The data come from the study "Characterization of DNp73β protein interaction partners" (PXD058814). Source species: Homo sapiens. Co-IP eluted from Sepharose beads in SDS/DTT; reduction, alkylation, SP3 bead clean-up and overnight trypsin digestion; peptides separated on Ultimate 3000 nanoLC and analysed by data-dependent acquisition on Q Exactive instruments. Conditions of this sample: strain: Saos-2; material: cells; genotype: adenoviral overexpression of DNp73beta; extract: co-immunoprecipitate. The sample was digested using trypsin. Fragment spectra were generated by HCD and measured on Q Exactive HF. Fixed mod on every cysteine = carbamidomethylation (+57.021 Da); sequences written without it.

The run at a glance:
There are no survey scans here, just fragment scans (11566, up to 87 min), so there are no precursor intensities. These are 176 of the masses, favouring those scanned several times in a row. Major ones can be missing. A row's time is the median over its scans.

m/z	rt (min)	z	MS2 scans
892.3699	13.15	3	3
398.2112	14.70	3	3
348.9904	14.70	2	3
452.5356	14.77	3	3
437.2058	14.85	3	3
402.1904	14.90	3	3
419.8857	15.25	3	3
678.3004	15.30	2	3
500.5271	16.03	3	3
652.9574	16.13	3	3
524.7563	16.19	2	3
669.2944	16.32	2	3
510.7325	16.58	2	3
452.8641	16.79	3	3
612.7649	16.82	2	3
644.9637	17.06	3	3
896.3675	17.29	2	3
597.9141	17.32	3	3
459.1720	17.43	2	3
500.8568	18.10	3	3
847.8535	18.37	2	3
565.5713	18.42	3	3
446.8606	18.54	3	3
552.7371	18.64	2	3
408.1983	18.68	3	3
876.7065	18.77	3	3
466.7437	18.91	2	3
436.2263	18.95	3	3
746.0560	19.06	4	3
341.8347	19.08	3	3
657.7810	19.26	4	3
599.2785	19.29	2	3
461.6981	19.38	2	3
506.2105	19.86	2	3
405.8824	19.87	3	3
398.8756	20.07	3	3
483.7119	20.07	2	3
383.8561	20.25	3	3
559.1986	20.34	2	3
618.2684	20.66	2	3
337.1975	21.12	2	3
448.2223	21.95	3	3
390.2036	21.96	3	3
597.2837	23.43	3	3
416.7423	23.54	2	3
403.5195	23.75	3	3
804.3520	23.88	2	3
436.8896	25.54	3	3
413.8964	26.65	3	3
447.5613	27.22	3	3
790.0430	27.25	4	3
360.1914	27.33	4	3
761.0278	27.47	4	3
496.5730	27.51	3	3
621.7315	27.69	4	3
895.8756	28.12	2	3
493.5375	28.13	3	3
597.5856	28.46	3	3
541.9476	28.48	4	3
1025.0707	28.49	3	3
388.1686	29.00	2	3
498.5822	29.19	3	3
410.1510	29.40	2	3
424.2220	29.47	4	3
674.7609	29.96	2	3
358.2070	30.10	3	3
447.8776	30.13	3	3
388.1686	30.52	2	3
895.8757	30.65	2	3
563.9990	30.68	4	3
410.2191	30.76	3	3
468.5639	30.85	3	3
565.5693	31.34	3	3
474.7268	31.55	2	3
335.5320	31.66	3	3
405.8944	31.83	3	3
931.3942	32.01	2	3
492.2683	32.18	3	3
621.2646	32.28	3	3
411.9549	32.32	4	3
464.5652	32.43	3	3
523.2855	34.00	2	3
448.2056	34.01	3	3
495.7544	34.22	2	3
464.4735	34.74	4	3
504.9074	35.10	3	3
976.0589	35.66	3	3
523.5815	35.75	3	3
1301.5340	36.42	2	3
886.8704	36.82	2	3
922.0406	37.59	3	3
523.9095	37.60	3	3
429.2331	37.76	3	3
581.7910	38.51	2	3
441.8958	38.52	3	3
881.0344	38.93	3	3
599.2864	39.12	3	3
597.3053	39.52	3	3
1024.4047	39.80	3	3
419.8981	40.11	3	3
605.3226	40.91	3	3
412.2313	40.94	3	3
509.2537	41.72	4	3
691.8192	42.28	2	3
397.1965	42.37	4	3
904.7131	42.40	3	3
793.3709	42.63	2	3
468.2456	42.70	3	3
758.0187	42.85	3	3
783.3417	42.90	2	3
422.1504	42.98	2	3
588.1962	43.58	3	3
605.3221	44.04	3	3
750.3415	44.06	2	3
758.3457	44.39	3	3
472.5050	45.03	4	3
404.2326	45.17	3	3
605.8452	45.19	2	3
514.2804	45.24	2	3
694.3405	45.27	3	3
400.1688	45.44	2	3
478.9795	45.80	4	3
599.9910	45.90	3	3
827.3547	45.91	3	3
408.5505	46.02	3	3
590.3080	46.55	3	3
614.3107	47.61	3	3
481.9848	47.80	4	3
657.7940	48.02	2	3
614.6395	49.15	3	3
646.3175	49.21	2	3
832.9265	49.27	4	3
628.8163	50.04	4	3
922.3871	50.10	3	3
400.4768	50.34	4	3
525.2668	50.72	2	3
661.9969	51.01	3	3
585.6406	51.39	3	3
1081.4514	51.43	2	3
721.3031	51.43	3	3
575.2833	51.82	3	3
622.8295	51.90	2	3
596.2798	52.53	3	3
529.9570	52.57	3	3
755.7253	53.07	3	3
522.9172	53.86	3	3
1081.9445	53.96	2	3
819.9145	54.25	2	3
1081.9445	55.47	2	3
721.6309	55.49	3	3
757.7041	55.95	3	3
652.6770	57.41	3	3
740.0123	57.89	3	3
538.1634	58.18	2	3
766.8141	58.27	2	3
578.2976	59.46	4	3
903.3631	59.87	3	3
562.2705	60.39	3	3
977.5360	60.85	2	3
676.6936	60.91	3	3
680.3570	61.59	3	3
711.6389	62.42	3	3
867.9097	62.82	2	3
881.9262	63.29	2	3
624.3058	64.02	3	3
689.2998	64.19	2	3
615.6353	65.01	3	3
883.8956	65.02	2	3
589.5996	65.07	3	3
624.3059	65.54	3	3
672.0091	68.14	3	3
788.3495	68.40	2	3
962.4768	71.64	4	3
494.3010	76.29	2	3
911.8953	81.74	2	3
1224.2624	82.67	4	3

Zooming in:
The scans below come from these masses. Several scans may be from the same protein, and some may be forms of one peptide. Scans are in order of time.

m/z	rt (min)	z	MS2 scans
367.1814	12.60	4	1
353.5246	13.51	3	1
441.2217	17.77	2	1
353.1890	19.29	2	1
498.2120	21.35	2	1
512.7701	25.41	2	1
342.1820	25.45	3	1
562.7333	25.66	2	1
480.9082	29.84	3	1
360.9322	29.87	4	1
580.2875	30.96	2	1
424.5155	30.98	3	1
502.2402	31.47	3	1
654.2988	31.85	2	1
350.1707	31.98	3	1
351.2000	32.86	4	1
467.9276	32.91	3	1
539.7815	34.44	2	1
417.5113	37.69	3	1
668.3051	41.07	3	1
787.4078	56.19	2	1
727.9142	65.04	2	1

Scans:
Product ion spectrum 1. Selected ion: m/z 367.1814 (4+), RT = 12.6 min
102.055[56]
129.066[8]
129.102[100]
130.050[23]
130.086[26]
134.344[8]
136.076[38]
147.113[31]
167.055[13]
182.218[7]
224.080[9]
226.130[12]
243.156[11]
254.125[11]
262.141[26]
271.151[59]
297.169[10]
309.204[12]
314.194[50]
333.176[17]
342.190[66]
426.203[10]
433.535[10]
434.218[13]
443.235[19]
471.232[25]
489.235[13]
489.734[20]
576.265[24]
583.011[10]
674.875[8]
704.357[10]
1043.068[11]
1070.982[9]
Ion assignments: 147.11 (y1) | 262.14 (y2) | 333.18 (y3) | 576.27 (y5) | 704.36 (y6) | 434.22 (y7 2+) | 271.15 (b2) | 342.19 (b3) | 471.23 (b4) | 129.10 (y1-H2O) | 130.09 (y1-NH3) | 489.24 (y8-H2O 2+) | 489.73 (y8-NH3 2+) | 254.13 (b2-NH3) | 243.16 (a2) | 314.19 (a3) | 443.24 (a4) | 102.06 (E immonium) | 136.08 (Y immonium)
Possible sequences:
  RNAEQYKDQADK [confident, 99%]

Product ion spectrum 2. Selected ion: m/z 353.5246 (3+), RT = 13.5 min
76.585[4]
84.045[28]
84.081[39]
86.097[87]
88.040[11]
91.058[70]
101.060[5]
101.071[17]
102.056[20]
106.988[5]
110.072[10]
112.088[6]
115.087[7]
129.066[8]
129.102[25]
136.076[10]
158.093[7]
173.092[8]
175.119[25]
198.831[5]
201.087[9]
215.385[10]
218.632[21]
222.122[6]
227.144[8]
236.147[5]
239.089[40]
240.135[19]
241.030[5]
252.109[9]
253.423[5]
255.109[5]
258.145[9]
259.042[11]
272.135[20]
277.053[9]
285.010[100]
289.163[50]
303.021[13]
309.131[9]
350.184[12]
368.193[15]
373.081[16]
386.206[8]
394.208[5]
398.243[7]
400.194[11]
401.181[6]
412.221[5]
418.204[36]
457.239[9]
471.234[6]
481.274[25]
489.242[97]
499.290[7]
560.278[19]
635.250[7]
Ion assignments: 175.12 (y1) | 289.16 (y2) | 418.20 (y3) | 489.24 (y4) | 560.28 (y5) | 258.15 (b2) | 386.21 (b3) | 499.29 (b4) | 158.09 (y1-NH3) | 272.14 (y2-NH3) | 400.19 (y3-H2O) | 401.18 (y3-NH3) | 471.23 (y4-H2O) | 240.14 (b2-H2O) | 368.19 (b3-H2O) | 481.27 (b4-H2O) | 102.06 (a1) | 173.09 (internal AE-CO) | 201.09 (internal AE) | 84.05 (E-H2O immonium) | 84.08 (K-NH3 immonium) | 86.10 (L/I immonium) | 101.07 (Q immonium) | 112.09 (R-NH3 immonium)
Possible sequences:
  EKQLAAENR [confident, 99%]

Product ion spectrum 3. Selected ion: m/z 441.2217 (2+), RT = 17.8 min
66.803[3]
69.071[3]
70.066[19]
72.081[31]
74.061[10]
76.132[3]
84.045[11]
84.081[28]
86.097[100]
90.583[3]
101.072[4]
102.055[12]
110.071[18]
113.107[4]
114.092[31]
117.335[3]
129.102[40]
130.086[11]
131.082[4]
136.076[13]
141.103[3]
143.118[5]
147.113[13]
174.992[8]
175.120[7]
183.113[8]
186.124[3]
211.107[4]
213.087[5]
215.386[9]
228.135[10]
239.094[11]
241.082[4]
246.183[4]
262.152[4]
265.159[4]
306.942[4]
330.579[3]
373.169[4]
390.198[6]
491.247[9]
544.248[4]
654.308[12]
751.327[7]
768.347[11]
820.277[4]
Ion assignments: 147.11 (y1) | 390.20 (y3) | 491.25 (y4) | 654.31 (y5) | 768.35 (y6) | 228.14 (b2) | 129.10 (y1-H2O) | 130.09 (y1-NH3) | 373.17 (y3-NH3) | 751.33 (y6-NH3) | 211.11 (b2-NH3) | 74.06 (T immonium) | 84.05 (E-H2O immonium) | 84.08 (K-NH3 immonium) | 86.10 (L/I immonium) | 102.06 (E immonium) | 136.08 (Y immonium)
Possible sequences:
  INYTNEK [confident, 99%]

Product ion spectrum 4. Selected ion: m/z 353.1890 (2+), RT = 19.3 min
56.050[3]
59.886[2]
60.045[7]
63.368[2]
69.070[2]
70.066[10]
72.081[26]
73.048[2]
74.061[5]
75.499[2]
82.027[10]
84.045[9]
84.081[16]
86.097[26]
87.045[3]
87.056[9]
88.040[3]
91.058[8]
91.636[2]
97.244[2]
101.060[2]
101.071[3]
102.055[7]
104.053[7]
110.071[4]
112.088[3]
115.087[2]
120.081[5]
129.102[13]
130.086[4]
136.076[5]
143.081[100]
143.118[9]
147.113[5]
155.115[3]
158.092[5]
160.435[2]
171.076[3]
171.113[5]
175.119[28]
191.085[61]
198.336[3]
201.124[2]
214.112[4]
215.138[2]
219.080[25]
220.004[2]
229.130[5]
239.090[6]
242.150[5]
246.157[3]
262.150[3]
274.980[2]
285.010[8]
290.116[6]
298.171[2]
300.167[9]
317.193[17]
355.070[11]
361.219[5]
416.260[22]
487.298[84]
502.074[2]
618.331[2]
Ion assignments: 175.12 (y1) | 246.16 (y2) | 317.19 (y3) | 416.26 (y4) | 487.30 (y5) | 219.08 (b2) | 290.12 (b3) | 158.09 (y1-NH3) | 229.13 (y2-NH3) | 300.17 (y3-NH3) | 60.05 (a1) | 191.09 (a2) | 115.09 (internal AA-CO) | 143.08 (internal AA) | 143.12 (internal AV-CO) | 171.11 (internal AV) | 242.15 (internal AVA) | 72.08 (V immonium) | 104.05 (M immonium) | 112.09 (R-NH3 immonium)
Possible sequences:
  SMAVAAR [confident, 99%]

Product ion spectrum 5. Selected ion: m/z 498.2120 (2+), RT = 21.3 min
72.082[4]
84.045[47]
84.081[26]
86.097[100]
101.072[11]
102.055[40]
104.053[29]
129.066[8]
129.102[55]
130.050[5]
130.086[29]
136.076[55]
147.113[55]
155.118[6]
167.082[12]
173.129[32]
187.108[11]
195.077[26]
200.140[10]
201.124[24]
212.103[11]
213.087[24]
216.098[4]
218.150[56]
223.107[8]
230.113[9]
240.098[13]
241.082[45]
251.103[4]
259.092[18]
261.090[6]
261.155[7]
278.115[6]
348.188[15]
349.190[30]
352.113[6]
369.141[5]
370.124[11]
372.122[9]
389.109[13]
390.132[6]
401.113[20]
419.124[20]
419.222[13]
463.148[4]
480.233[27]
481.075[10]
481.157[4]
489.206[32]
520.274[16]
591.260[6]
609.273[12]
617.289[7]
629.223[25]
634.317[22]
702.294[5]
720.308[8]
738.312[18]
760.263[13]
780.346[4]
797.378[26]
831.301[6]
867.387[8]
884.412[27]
Ion assignments: 147.11 (y1) | 218.15 (y2) | 349.19 (y3) | 480.23 (y4) | 609.27 (y5) | 738.31 (y6) | 129.10 (y1-H2O) | 130.09 (y1-NH3) | 200.14 (y2-H2O) | 201.12 (y2-NH3) | 591.26 (y5-H2O) | 720.31 (y6-H2O) | 240.10 (b2-H2O) | 241.08 (b2-NH3) | 369.14 (b3-H2O) | 370.12 (b3-NH3) | 629.22 (b5-H2O) | 760.26 (b6-H2O) | 831.30 (b7-H2O) | 101.07 (a1) | 230.11 (a2) | 489.21 (prec-H2O 2+) | 372.12 (internal EEM-H2O) | 390.13 (internal EEM) | 84.05 (E-H2O immonium) | 84.08 (K-NH3 immonium) | 102.06 (E immonium) | 104.05 (M immonium)
Possible sequences:
  QEEEMMAK [confident, 99%]

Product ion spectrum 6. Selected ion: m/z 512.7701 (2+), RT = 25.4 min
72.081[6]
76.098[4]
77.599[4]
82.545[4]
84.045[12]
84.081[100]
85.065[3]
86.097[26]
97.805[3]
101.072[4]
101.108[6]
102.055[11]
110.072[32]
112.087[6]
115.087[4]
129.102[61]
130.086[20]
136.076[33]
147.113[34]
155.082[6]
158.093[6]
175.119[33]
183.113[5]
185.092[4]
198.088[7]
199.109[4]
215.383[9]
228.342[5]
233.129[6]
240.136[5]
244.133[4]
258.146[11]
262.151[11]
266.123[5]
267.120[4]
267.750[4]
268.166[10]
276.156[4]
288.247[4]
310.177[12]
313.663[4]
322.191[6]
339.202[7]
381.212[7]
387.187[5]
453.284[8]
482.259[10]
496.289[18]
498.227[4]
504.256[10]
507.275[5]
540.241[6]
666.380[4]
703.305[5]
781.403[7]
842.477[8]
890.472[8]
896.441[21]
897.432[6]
Ion assignments: 147.11 (y1) | 310.18 (y2) | 381.21 (y3) | 482.26 (y4) | 666.38 (y6) | 781.40 (y7) | 896.44 (y8) | 244.13 (b2) | 129.10 (y1-H2O) | 130.09 (y1-NH3) | 313.66 (b6-H2O 2+) | 101.11 (a1) | 504.26 (prec-NH3 2+) | 84.08 (K-NH3 immonium) | 86.10 (L/I immonium) | 136.08 (Y immonium)
Possible sequences:
  KDDAITAYK [confident, 99%]

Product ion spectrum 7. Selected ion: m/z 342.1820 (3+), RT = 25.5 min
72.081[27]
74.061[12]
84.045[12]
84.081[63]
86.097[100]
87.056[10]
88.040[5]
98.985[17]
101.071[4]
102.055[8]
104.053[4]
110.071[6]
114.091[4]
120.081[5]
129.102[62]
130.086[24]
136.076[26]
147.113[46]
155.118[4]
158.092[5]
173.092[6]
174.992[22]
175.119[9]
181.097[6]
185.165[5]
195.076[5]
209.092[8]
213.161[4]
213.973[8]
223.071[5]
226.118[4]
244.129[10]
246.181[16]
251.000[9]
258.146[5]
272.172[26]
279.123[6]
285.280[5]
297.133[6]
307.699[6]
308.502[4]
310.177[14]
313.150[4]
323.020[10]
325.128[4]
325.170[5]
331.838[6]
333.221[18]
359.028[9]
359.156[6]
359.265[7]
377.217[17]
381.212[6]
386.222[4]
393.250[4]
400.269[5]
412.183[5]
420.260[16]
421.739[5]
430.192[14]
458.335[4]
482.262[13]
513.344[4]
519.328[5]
The same neutral mass as scan 6, in a different charge state and at about the same time. Recurring here: scan 6's b2, y1, y2, y3 and y4.
Ion assignments: 147.11 (y1) | 74.06 (y1 2+) | 310.18 (y2) | 381.21 (y3) | 482.26 (y4) | 244.13 (b2) | 359.16 (b3) | 430.19 (b4) | 129.10 (y1-H2O) | 130.09 (y1-NH3) | 226.12 (b2-H2O) | 412.18 (b4-H2O) | 84.08 (K-NH3 immonium) | 86.10 (L/I immonium) | 88.04 (D immonium) | 136.08 (Y immonium)
Possible sequences:
  KDDAITAYK [confident, 99%]

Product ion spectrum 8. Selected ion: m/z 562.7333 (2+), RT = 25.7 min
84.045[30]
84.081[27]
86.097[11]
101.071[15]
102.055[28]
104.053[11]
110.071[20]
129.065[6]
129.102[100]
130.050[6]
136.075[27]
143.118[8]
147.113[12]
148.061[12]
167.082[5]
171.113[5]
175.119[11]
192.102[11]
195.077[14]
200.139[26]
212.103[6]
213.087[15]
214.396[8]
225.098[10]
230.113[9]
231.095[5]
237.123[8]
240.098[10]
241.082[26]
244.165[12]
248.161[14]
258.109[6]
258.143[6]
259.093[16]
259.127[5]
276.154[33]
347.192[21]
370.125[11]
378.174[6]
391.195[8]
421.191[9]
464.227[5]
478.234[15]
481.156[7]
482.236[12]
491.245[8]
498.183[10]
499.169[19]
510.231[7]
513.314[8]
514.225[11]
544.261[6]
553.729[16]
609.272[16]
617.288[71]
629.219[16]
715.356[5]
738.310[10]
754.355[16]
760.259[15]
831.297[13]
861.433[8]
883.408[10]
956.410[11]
Relative to scan 5, this peptide measures about 129.04 Da heavier. Moved by the same mass: that scan's y1 to 276.15 (y2 here), y2 to 347.19 (y3 here), y3 to 478.23 (y4 here), y4 to 609.27 (y5 here), y5 to 738.31 (y6 here).
Ion assignments: 148.06 (y1) | 276.15 (y2) | 347.19 (y3) | 478.23 (y4) | 609.27 (y5) | 738.31 (y6) | 258.11 (b2) | 130.05 (y1-H2O) | 258.14 (y2-H2O) | 259.13 (y2-NH3) | 240.10 (b2-H2O) | 241.08 (b2-NH3) | 370.13 (b3-NH3) | 498.18 (b4-H2O) | 499.17 (b4-NH3) | 629.22 (b5-H2O) | 760.26 (b6-H2O) | 831.30 (b7-H2O) | 101.07 (a1) | 230.11 (a2) | 553.73 (prec-H2O 2+) | 84.05 (E-H2O immonium) | 84.08 (K-NH3 immonium) | 102.06 (E immonium) | 104.05 (M immonium)
Possible sequences:
  QEEEMMAKE [confident, 99%]

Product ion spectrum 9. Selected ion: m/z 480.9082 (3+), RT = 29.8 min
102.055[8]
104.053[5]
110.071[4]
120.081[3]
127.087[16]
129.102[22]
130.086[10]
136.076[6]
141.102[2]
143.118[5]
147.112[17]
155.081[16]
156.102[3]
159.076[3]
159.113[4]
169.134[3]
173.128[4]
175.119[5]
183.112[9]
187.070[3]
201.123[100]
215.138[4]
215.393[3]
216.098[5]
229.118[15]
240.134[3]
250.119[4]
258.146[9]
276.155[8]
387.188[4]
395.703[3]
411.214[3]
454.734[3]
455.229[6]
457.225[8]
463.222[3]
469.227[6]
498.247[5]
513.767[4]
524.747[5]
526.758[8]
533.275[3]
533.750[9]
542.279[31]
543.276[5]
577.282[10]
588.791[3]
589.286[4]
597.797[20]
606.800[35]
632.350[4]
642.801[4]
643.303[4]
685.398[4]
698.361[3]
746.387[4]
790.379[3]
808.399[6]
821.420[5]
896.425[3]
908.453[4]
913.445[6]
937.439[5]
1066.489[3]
Ion assignments: 147.11 (y1) | 276.16 (y2) | 698.36 (y5) | 913.45 (y7) | 457.23 (y7 2+) | 513.77 (y8 2+) | 542.28 (y9 2+) | 606.80 (y10 2+) | 229.12 (b2) | 129.10 (y1-H2O) | 130.09 (y1-NH3) | 258.15 (y2-H2O) | 387.19 (y3-H2O) | 808.40 (y6-H2O) | 896.43 (y7-NH3) | 533.28 (y9-H2O 2+) | 597.80 (y10-H2O 2+) | 201.12 (a2) | 159.08 (internal EG-CO) | 187.07 (internal EG) | 216.10 (internal SQ) | 102.06 (E immonium) | 110.07 (H immonium)
Possible sequences:
  DLEGLSQRHEEK [confident, 99%]

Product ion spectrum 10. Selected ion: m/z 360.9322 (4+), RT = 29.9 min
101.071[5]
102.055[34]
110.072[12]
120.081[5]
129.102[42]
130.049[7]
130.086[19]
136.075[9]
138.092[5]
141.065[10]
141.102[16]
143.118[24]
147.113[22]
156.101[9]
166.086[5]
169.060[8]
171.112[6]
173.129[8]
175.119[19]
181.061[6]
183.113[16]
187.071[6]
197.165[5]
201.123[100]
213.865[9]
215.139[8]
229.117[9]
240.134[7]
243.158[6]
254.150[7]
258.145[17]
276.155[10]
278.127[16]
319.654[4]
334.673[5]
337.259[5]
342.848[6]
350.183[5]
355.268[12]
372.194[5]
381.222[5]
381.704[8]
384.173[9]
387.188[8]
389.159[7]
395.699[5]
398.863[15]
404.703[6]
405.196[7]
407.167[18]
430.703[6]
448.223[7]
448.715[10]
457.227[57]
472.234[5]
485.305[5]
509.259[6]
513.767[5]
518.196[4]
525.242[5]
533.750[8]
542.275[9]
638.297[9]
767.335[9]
The same neutral mass as scan 9, at another charge and at about the same time. The peaks in common include scan 9's b2, y1, y2, y7 2+, y8 2+ and y9 2+.
Ion assignments: 147.11 (y1) | 276.16 (y2) | 405.20 (y3) | 457.23 (y7 2+) | 513.77 (y8 2+) | 342.85 (y8 3+) | 542.28 (y9 2+) | 229.12 (b2) | 129.10 (y1-H2O) | 130.09 (y1-NH3) | 258.15 (y2-H2O) | 387.19 (y3-H2O) | 404.70 (y6-H2O 2+) | 448.22 (y7-H2O 2+) | 448.72 (y7-NH3 2+) | 201.12 (a2) | 509.26 (internal SQRH) | 101.07 (Q immonium) | 102.06 (E immonium) | 110.07 (H immonium)
Possible sequences:
  DLEGLSQRHEEK [confident, 99%]

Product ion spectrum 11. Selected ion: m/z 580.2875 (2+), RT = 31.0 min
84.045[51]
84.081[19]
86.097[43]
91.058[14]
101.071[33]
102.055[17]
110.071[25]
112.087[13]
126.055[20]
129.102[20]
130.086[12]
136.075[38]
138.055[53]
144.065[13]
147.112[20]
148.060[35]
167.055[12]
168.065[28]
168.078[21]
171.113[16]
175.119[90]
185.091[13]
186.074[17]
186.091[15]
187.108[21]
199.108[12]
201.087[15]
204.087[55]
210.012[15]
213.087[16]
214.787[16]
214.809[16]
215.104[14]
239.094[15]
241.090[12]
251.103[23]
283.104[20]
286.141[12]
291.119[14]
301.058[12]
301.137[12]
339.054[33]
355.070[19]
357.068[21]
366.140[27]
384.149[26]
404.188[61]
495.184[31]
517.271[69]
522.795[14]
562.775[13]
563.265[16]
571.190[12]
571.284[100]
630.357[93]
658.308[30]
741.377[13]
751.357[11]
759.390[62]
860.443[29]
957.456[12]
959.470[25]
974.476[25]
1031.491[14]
Ion assignments: 175.12 (y1) | 404.19 (y3) | 517.27 (y4) | 630.36 (y5) | 759.39 (y6) | 860.44 (y7) | 974.48 (y8) | 186.09 (b2) | 741.38 (y6-H2O) | 957.46 (y8-NH3) | 168.08 (b2-H2O) | 283.10 (b3-NH3) | 384.15 (b4-NH3) | 101.07 (a1) | 571.28 (prec-H2O 2+) | 84.05 (E-H2O immonium) | 86.10 (L/I immonium) | 102.06 (E immonium) | 112.09 (R-NH3 immonium)
Possible sequences:
  QGNTELINDR [confident, 99%]

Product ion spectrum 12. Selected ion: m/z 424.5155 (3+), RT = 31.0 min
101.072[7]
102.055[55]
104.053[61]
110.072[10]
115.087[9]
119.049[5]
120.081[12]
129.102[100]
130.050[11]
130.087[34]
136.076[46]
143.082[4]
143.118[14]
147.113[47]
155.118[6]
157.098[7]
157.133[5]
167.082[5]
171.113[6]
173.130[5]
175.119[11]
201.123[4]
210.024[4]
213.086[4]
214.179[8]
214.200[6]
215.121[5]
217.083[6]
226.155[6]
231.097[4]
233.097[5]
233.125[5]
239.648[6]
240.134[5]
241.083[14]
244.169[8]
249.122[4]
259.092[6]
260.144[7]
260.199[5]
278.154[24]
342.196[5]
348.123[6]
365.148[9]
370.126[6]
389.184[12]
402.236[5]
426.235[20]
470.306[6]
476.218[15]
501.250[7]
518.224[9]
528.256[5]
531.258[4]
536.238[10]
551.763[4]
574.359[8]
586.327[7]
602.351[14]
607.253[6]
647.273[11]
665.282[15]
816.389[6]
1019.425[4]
Ion assignments: 147.11 (y1) | 278.15 (y2) | 536.24 (y4) | 665.28 (y5) | 260.14 (b2) | 476.22 (b4) | 607.25 (b5) | 129.10 (y1-H2O) | 130.09 (y1-NH3) | 389.18 (y3-H2O) | 518.22 (y4-H2O) | 647.27 (y5-H2O) | 348.12 (internal MSE) | 102.06 (E immonium) | 104.05 (M immonium)
Possible sequences:
  KMSEMEEEMK [confident, 99%]

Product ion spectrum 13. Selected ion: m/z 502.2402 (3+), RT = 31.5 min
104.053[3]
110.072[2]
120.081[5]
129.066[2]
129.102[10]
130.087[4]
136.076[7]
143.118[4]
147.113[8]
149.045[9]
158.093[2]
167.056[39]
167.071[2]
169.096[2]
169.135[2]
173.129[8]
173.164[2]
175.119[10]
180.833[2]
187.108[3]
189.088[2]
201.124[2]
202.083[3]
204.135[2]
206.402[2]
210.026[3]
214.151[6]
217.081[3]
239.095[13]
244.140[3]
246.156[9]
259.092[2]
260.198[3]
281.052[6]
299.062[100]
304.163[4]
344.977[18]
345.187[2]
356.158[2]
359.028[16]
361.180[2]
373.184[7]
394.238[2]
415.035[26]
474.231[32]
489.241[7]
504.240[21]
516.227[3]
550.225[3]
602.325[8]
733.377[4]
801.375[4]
Ion assignments: 175.12 (y1) | 246.16 (y2) | 361.18 (y3) | 489.24 (y4) | 602.33 (y5) | 516.23 (b4) | 158.09 (y1-NH3) | 104.05 (M immonium)
Possible sequences:
  KEEEQQMLQDAR [probable, 90%]

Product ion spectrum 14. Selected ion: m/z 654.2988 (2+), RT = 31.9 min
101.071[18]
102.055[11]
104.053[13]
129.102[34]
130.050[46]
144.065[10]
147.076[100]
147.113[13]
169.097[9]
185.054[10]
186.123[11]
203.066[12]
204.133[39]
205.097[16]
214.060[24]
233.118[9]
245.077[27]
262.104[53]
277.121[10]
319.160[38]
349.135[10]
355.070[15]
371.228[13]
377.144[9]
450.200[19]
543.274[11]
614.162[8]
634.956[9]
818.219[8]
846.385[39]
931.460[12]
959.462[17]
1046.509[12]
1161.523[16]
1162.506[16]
Ion assignments: 147.08 (y1) | 262.10 (y2) | 349.14 (y3) | 371.23 (b3) | 543.27 (b5) | 846.39 (b8) | 959.46 (b9) | 1046.51 (b10) | 1161.52 (b11) | 130.05 (y1-NH3) | 245.08 (y2-NH3) | 185.05 (internal DS-H2O) | 203.07 (internal DS) | 101.07 (Q immonium) | 102.06 (E immonium)
Possible sequences:
  KLEGDSTDLSDQ [confident, 99%]

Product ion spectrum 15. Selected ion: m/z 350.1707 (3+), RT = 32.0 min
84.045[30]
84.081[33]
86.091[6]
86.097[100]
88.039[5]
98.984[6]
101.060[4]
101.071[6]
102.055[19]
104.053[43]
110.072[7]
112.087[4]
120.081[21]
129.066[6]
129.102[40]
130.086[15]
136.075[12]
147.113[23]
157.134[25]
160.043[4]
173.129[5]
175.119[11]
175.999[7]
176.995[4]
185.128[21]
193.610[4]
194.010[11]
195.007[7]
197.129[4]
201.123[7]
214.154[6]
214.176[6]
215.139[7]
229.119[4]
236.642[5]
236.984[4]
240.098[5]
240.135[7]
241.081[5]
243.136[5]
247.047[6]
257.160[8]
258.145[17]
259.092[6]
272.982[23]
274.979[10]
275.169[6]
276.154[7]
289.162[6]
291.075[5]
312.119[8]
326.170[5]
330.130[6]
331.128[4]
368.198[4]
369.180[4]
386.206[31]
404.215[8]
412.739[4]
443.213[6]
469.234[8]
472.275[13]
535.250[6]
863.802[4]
Ion assignments: 147.11 (y1) | 275.17 (y2) | 404.22 (y3) | 535.25 (y4) | 185.13 (b2) | 443.21 (b4) | 129.10 (y1-H2O) | 130.09 (y1-NH3) | 257.16 (y2-H2O) | 258.15 (y2-NH3) | 386.21 (y3-H2O) | 157.13 (a2) | 215.14 (internal LE-CO) | 241.08 (internal EE-H2O) | 243.14 (internal LE) | 259.09 (internal EE) | 312.12 (internal EEA-H2O) | 330.13 (internal EEA) | 84.05 (E-H2O immonium) | 84.08 (K-NH3 immonium) | 86.10 (L/I immonium) | 101.07 (Q immonium) | 102.06 (E immonium) | 104.05 (M immonium)
Possible sequences:
  ALEEAMEQK [confident, 99%]

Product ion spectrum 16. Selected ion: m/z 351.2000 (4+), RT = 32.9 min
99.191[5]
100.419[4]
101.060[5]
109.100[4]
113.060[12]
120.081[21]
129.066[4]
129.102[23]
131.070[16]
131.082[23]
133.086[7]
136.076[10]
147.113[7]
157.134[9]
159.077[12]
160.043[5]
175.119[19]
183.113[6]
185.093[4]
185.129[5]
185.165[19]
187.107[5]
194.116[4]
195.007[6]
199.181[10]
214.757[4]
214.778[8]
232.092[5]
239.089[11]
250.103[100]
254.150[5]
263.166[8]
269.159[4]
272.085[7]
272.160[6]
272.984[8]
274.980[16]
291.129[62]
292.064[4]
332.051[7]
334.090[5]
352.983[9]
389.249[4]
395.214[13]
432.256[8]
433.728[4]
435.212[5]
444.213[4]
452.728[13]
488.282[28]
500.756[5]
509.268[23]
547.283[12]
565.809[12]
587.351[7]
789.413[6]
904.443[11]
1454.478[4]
Ion assignments: 175.12 (y1) | 432.26 (y3) | 547.28 (y4) | 789.41 (y6) | 395.21 (y6 2+) | 904.44 (y7) | 452.73 (y7 2+) | 509.27 (y8 2+) | 565.81 (y9 2+) | 272.16 (b3) | 444.21 (y7-NH3 2+) | 500.76 (y8-NH3 2+) | 183.11 (b2-H2O) | 254.15 (b3-H2O)
Possible sequences:
  ISALLDNKDKER [probable, 90%]

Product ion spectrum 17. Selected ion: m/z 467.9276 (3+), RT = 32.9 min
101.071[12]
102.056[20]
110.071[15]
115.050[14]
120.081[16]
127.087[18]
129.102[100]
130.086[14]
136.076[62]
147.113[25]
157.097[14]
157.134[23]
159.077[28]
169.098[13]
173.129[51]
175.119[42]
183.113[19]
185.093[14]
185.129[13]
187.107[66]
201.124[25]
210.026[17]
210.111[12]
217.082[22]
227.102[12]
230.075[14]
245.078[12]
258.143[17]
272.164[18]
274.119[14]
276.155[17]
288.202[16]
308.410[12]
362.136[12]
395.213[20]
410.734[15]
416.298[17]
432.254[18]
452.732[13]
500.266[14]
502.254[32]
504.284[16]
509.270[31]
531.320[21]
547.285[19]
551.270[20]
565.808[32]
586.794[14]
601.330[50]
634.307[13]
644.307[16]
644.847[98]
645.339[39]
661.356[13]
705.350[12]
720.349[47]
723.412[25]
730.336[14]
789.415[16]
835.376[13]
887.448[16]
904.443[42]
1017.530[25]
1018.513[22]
Same neutral mass as scan 16, at another charge and at about the same time. Shared peaks include scan 16's y3, y4, y6, y6 2+, y7, y7 2+, y8 2+ and y9 2+.
Ion assignments: 175.12 (y1) | 432.25 (y3) | 547.29 (y4) | 789.42 (y6) | 395.21 (y6 2+) | 904.44 (y7) | 452.73 (y7 2+) | 1017.53 (y8) | 509.27 (y8 2+) | 565.81 (y9 2+) | 601.33 (y10 2+) | 644.85 (y11 2+) | 201.12 (b2) | 272.16 (b3) | 500.27 (y8-H2O 2+) | 183.11 (b2-H2O) | 173.13 (a2) | 102.06 (E immonium)
Possible sequences:
  ISALLDNKDKER [confident, 99%]

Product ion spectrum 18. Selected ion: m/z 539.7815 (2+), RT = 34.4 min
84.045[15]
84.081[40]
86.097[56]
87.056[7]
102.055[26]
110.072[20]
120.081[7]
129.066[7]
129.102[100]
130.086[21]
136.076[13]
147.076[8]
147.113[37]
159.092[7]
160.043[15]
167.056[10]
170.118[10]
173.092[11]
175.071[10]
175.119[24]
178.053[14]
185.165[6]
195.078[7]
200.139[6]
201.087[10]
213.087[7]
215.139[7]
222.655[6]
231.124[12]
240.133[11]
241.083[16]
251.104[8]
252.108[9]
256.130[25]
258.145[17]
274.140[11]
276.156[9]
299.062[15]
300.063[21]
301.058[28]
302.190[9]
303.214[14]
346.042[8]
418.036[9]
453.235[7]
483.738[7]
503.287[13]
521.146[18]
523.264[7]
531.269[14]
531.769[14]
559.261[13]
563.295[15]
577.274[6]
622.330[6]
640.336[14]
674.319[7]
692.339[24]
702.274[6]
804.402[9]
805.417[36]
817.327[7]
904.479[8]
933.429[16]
Ion assignments: 175.12 (y1) | 303.21 (y2) | 563.30 (y4) | 692.34 (y5) | 805.42 (y6) | 175.07 (b2) | 274.14 (b3) | 256.13 (b3-H2O) | 147.08 (a2) | 531.27 (prec-NH3 2+) | 84.05 (E-H2O immonium) | 84.08 (K-NH3 immonium) | 86.10 (L/I immonium) | 102.06 (E immonium) | 531.77 (prec-NH3 2+ 13C)
Possible sequences:
  SSVLEMEKR [confident, 99%]

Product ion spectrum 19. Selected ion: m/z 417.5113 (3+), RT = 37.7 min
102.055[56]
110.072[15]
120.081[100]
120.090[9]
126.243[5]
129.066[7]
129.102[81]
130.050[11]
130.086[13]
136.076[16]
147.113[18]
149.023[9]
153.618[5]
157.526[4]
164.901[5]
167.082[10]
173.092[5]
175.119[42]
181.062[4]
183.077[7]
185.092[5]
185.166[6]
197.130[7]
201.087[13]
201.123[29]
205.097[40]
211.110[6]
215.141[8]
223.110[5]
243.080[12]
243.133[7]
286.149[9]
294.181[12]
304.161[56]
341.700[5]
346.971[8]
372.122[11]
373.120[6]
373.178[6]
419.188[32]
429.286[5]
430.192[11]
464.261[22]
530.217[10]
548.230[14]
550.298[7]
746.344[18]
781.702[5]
Ion assignments: 175.12 (y1) | 304.16 (y2) | 419.19 (y3) | 548.23 (y4) | 286.15 (y2-H2O) | 530.22 (y4-H2O) | 243.08 (b2-H2O) | 372.12 (b3-H2O) | 102.06 (a1)
Possible sequences:
  EMEAELEDER [probable, 90%]

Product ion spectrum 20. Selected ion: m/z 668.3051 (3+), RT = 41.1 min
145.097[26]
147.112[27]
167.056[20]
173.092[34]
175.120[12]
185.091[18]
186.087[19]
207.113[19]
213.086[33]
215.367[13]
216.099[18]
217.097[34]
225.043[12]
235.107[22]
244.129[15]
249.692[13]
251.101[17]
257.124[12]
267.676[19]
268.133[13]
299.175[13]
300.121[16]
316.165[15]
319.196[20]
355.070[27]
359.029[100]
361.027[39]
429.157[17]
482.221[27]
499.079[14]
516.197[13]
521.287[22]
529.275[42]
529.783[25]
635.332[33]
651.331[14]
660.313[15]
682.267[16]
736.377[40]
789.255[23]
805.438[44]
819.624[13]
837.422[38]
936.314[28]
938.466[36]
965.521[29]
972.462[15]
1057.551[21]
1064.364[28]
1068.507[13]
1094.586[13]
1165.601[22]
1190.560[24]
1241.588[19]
Ion assignments: 147.11 (y1) | 319.20 (y3) | 521.29 (y5) | 635.33 (y6) | 736.38 (y7) | 837.42 (y8) | 938.47 (y9) | 1241.59 (y12) | 235.11 (b2) | 217.10 (b2-H2O) | 316.17 (b3-H2O) | 207.11 (a2) | 429.16 (internal PDSE)
Possible sequences:
  FSVPDSESSETTTNTTTAK [confident, 99%]

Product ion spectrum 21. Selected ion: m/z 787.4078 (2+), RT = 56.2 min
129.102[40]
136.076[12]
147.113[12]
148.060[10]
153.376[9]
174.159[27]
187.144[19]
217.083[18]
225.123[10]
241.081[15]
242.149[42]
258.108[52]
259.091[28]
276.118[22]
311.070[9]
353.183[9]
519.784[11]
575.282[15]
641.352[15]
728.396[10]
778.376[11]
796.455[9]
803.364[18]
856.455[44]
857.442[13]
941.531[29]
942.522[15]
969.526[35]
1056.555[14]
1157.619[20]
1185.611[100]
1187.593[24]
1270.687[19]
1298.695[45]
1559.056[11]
Ion assignments: 148.06 (y1) | 276.12 (y2) | 641.35 (b5) | 728.40 (b6) | 856.46 (b7) | 969.53 (b8) | 1056.56 (b9) | 1185.61 (b10) | 1298.70 (b11) | 258.11 (y2-H2O) | 259.09 (y2-NH3) | 519.78 (b9-H2O 2+) | 1157.62 (a10) | 217.08 (internal ES) | 242.15 (internal QI)
Possible sequences:
  IRELESQISELQE [confident, 99%]

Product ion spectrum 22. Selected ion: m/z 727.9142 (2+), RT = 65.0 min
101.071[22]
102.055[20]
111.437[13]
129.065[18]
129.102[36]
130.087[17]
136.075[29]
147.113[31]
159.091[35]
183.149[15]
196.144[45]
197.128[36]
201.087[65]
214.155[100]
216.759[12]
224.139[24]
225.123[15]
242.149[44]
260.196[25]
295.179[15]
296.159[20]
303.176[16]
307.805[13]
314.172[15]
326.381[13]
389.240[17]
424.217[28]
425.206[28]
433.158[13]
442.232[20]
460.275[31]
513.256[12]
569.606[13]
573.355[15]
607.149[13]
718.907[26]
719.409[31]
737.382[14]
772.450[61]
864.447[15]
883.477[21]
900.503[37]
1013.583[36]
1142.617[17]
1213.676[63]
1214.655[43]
Ion assignments: 147.11 (y1) | 260.20 (y2) | 389.24 (y3) | 460.28 (y4) | 573.36 (y5) | 772.45 (y7) | 900.50 (y8) | 1013.58 (y9) | 1213.68 (y11) | 242.15 (b2) | 442.23 (b4) | 129.10 (y1-H2O) | 130.09 (y1-NH3) | 883.48 (y8-NH3) | 224.14 (b2-H2O) | 225.12 (b2-NH3) | 295.18 (b3-H2O) | 296.16 (b3-NH3) | 424.22 (b4-H2O) | 425.21 (b4-NH3) | 737.38 (b7-NH3) | 864.45 (b8-H2O) | 101.07 (a1) | 214.16 (a2) | 718.91 (prec-H2O 2+) | 719.41 (prec-NH3 2+) | 201.09 (internal AE) | 314.17 (internal IAE) | 102.06 (E immonium)
Possible sequences:
  QIAELQAQIAELK [confident, 99%]

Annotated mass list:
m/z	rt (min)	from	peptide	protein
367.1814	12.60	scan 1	RNAEQYKDQADK	MYH9
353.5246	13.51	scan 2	EKQLAAENR	MYH9
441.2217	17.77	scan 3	INYTNEK	MYH9 (or a close relative)
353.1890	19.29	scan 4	SMAVAAR	MYH9 (or a close relative)
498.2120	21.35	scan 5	QEEEMMAK	MYH9
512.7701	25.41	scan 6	KDDAITAYK	POLDIP3
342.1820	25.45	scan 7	KDDAITAYK	POLDIP3
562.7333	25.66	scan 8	QEEEMMAKE	MYH9
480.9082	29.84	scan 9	DLEGLSQRHEEK	MYH9
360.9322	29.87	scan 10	DLEGLSQRHEEK	MYH9
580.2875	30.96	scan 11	QGNTELINDR	MYH9
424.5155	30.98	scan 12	KMSEMEEEMK	PPP1R12B
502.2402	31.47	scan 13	KEEEQQMLQDAR	PPP1R12B
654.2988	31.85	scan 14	KLEGDSTDLSDQ	MYH9
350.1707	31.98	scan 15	ALEEAMEQK	MYH9
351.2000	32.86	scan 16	ISALLDNKDKER	PPP1R12B
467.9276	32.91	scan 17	ISALLDNKDKER	PPP1R12B
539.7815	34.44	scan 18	SSVLEMEKR	PPP1R12B
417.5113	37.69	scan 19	EMEAELEDER	MYH9
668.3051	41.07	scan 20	FSVPDSESSETTTNTTTAK	PPP1R12B
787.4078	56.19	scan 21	IRELESQISELQE	MYH9
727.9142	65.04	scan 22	QIAELQAQIAELK	MYH9

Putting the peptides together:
- Scans 1, 2, 3, 4, 5, 8, 9, 10, 11, 14, 15, 19, 21 and 22: 13 peptides of Myosin-9 (MYH9, P35579). These scans cover residues 469-475, 843-851, 859-867, 1052-1075, 1106-1118, 1393-1404, 1484-1492, 1593-1602, 1606-1612, 1742-1751 and 1856-1867 of its 1960 residues. 2 of the peptides could also come from a close relative.
- Scans 12, 13, 16, 17, 18 and 20: 5 peptides of Protein phosphatase 1 regulatory subunit 12B (PPP1R12B, O60237). These scans cover residues 189-200, 477-488, 755-773, 929-937 and 945-954 of its 982 residues.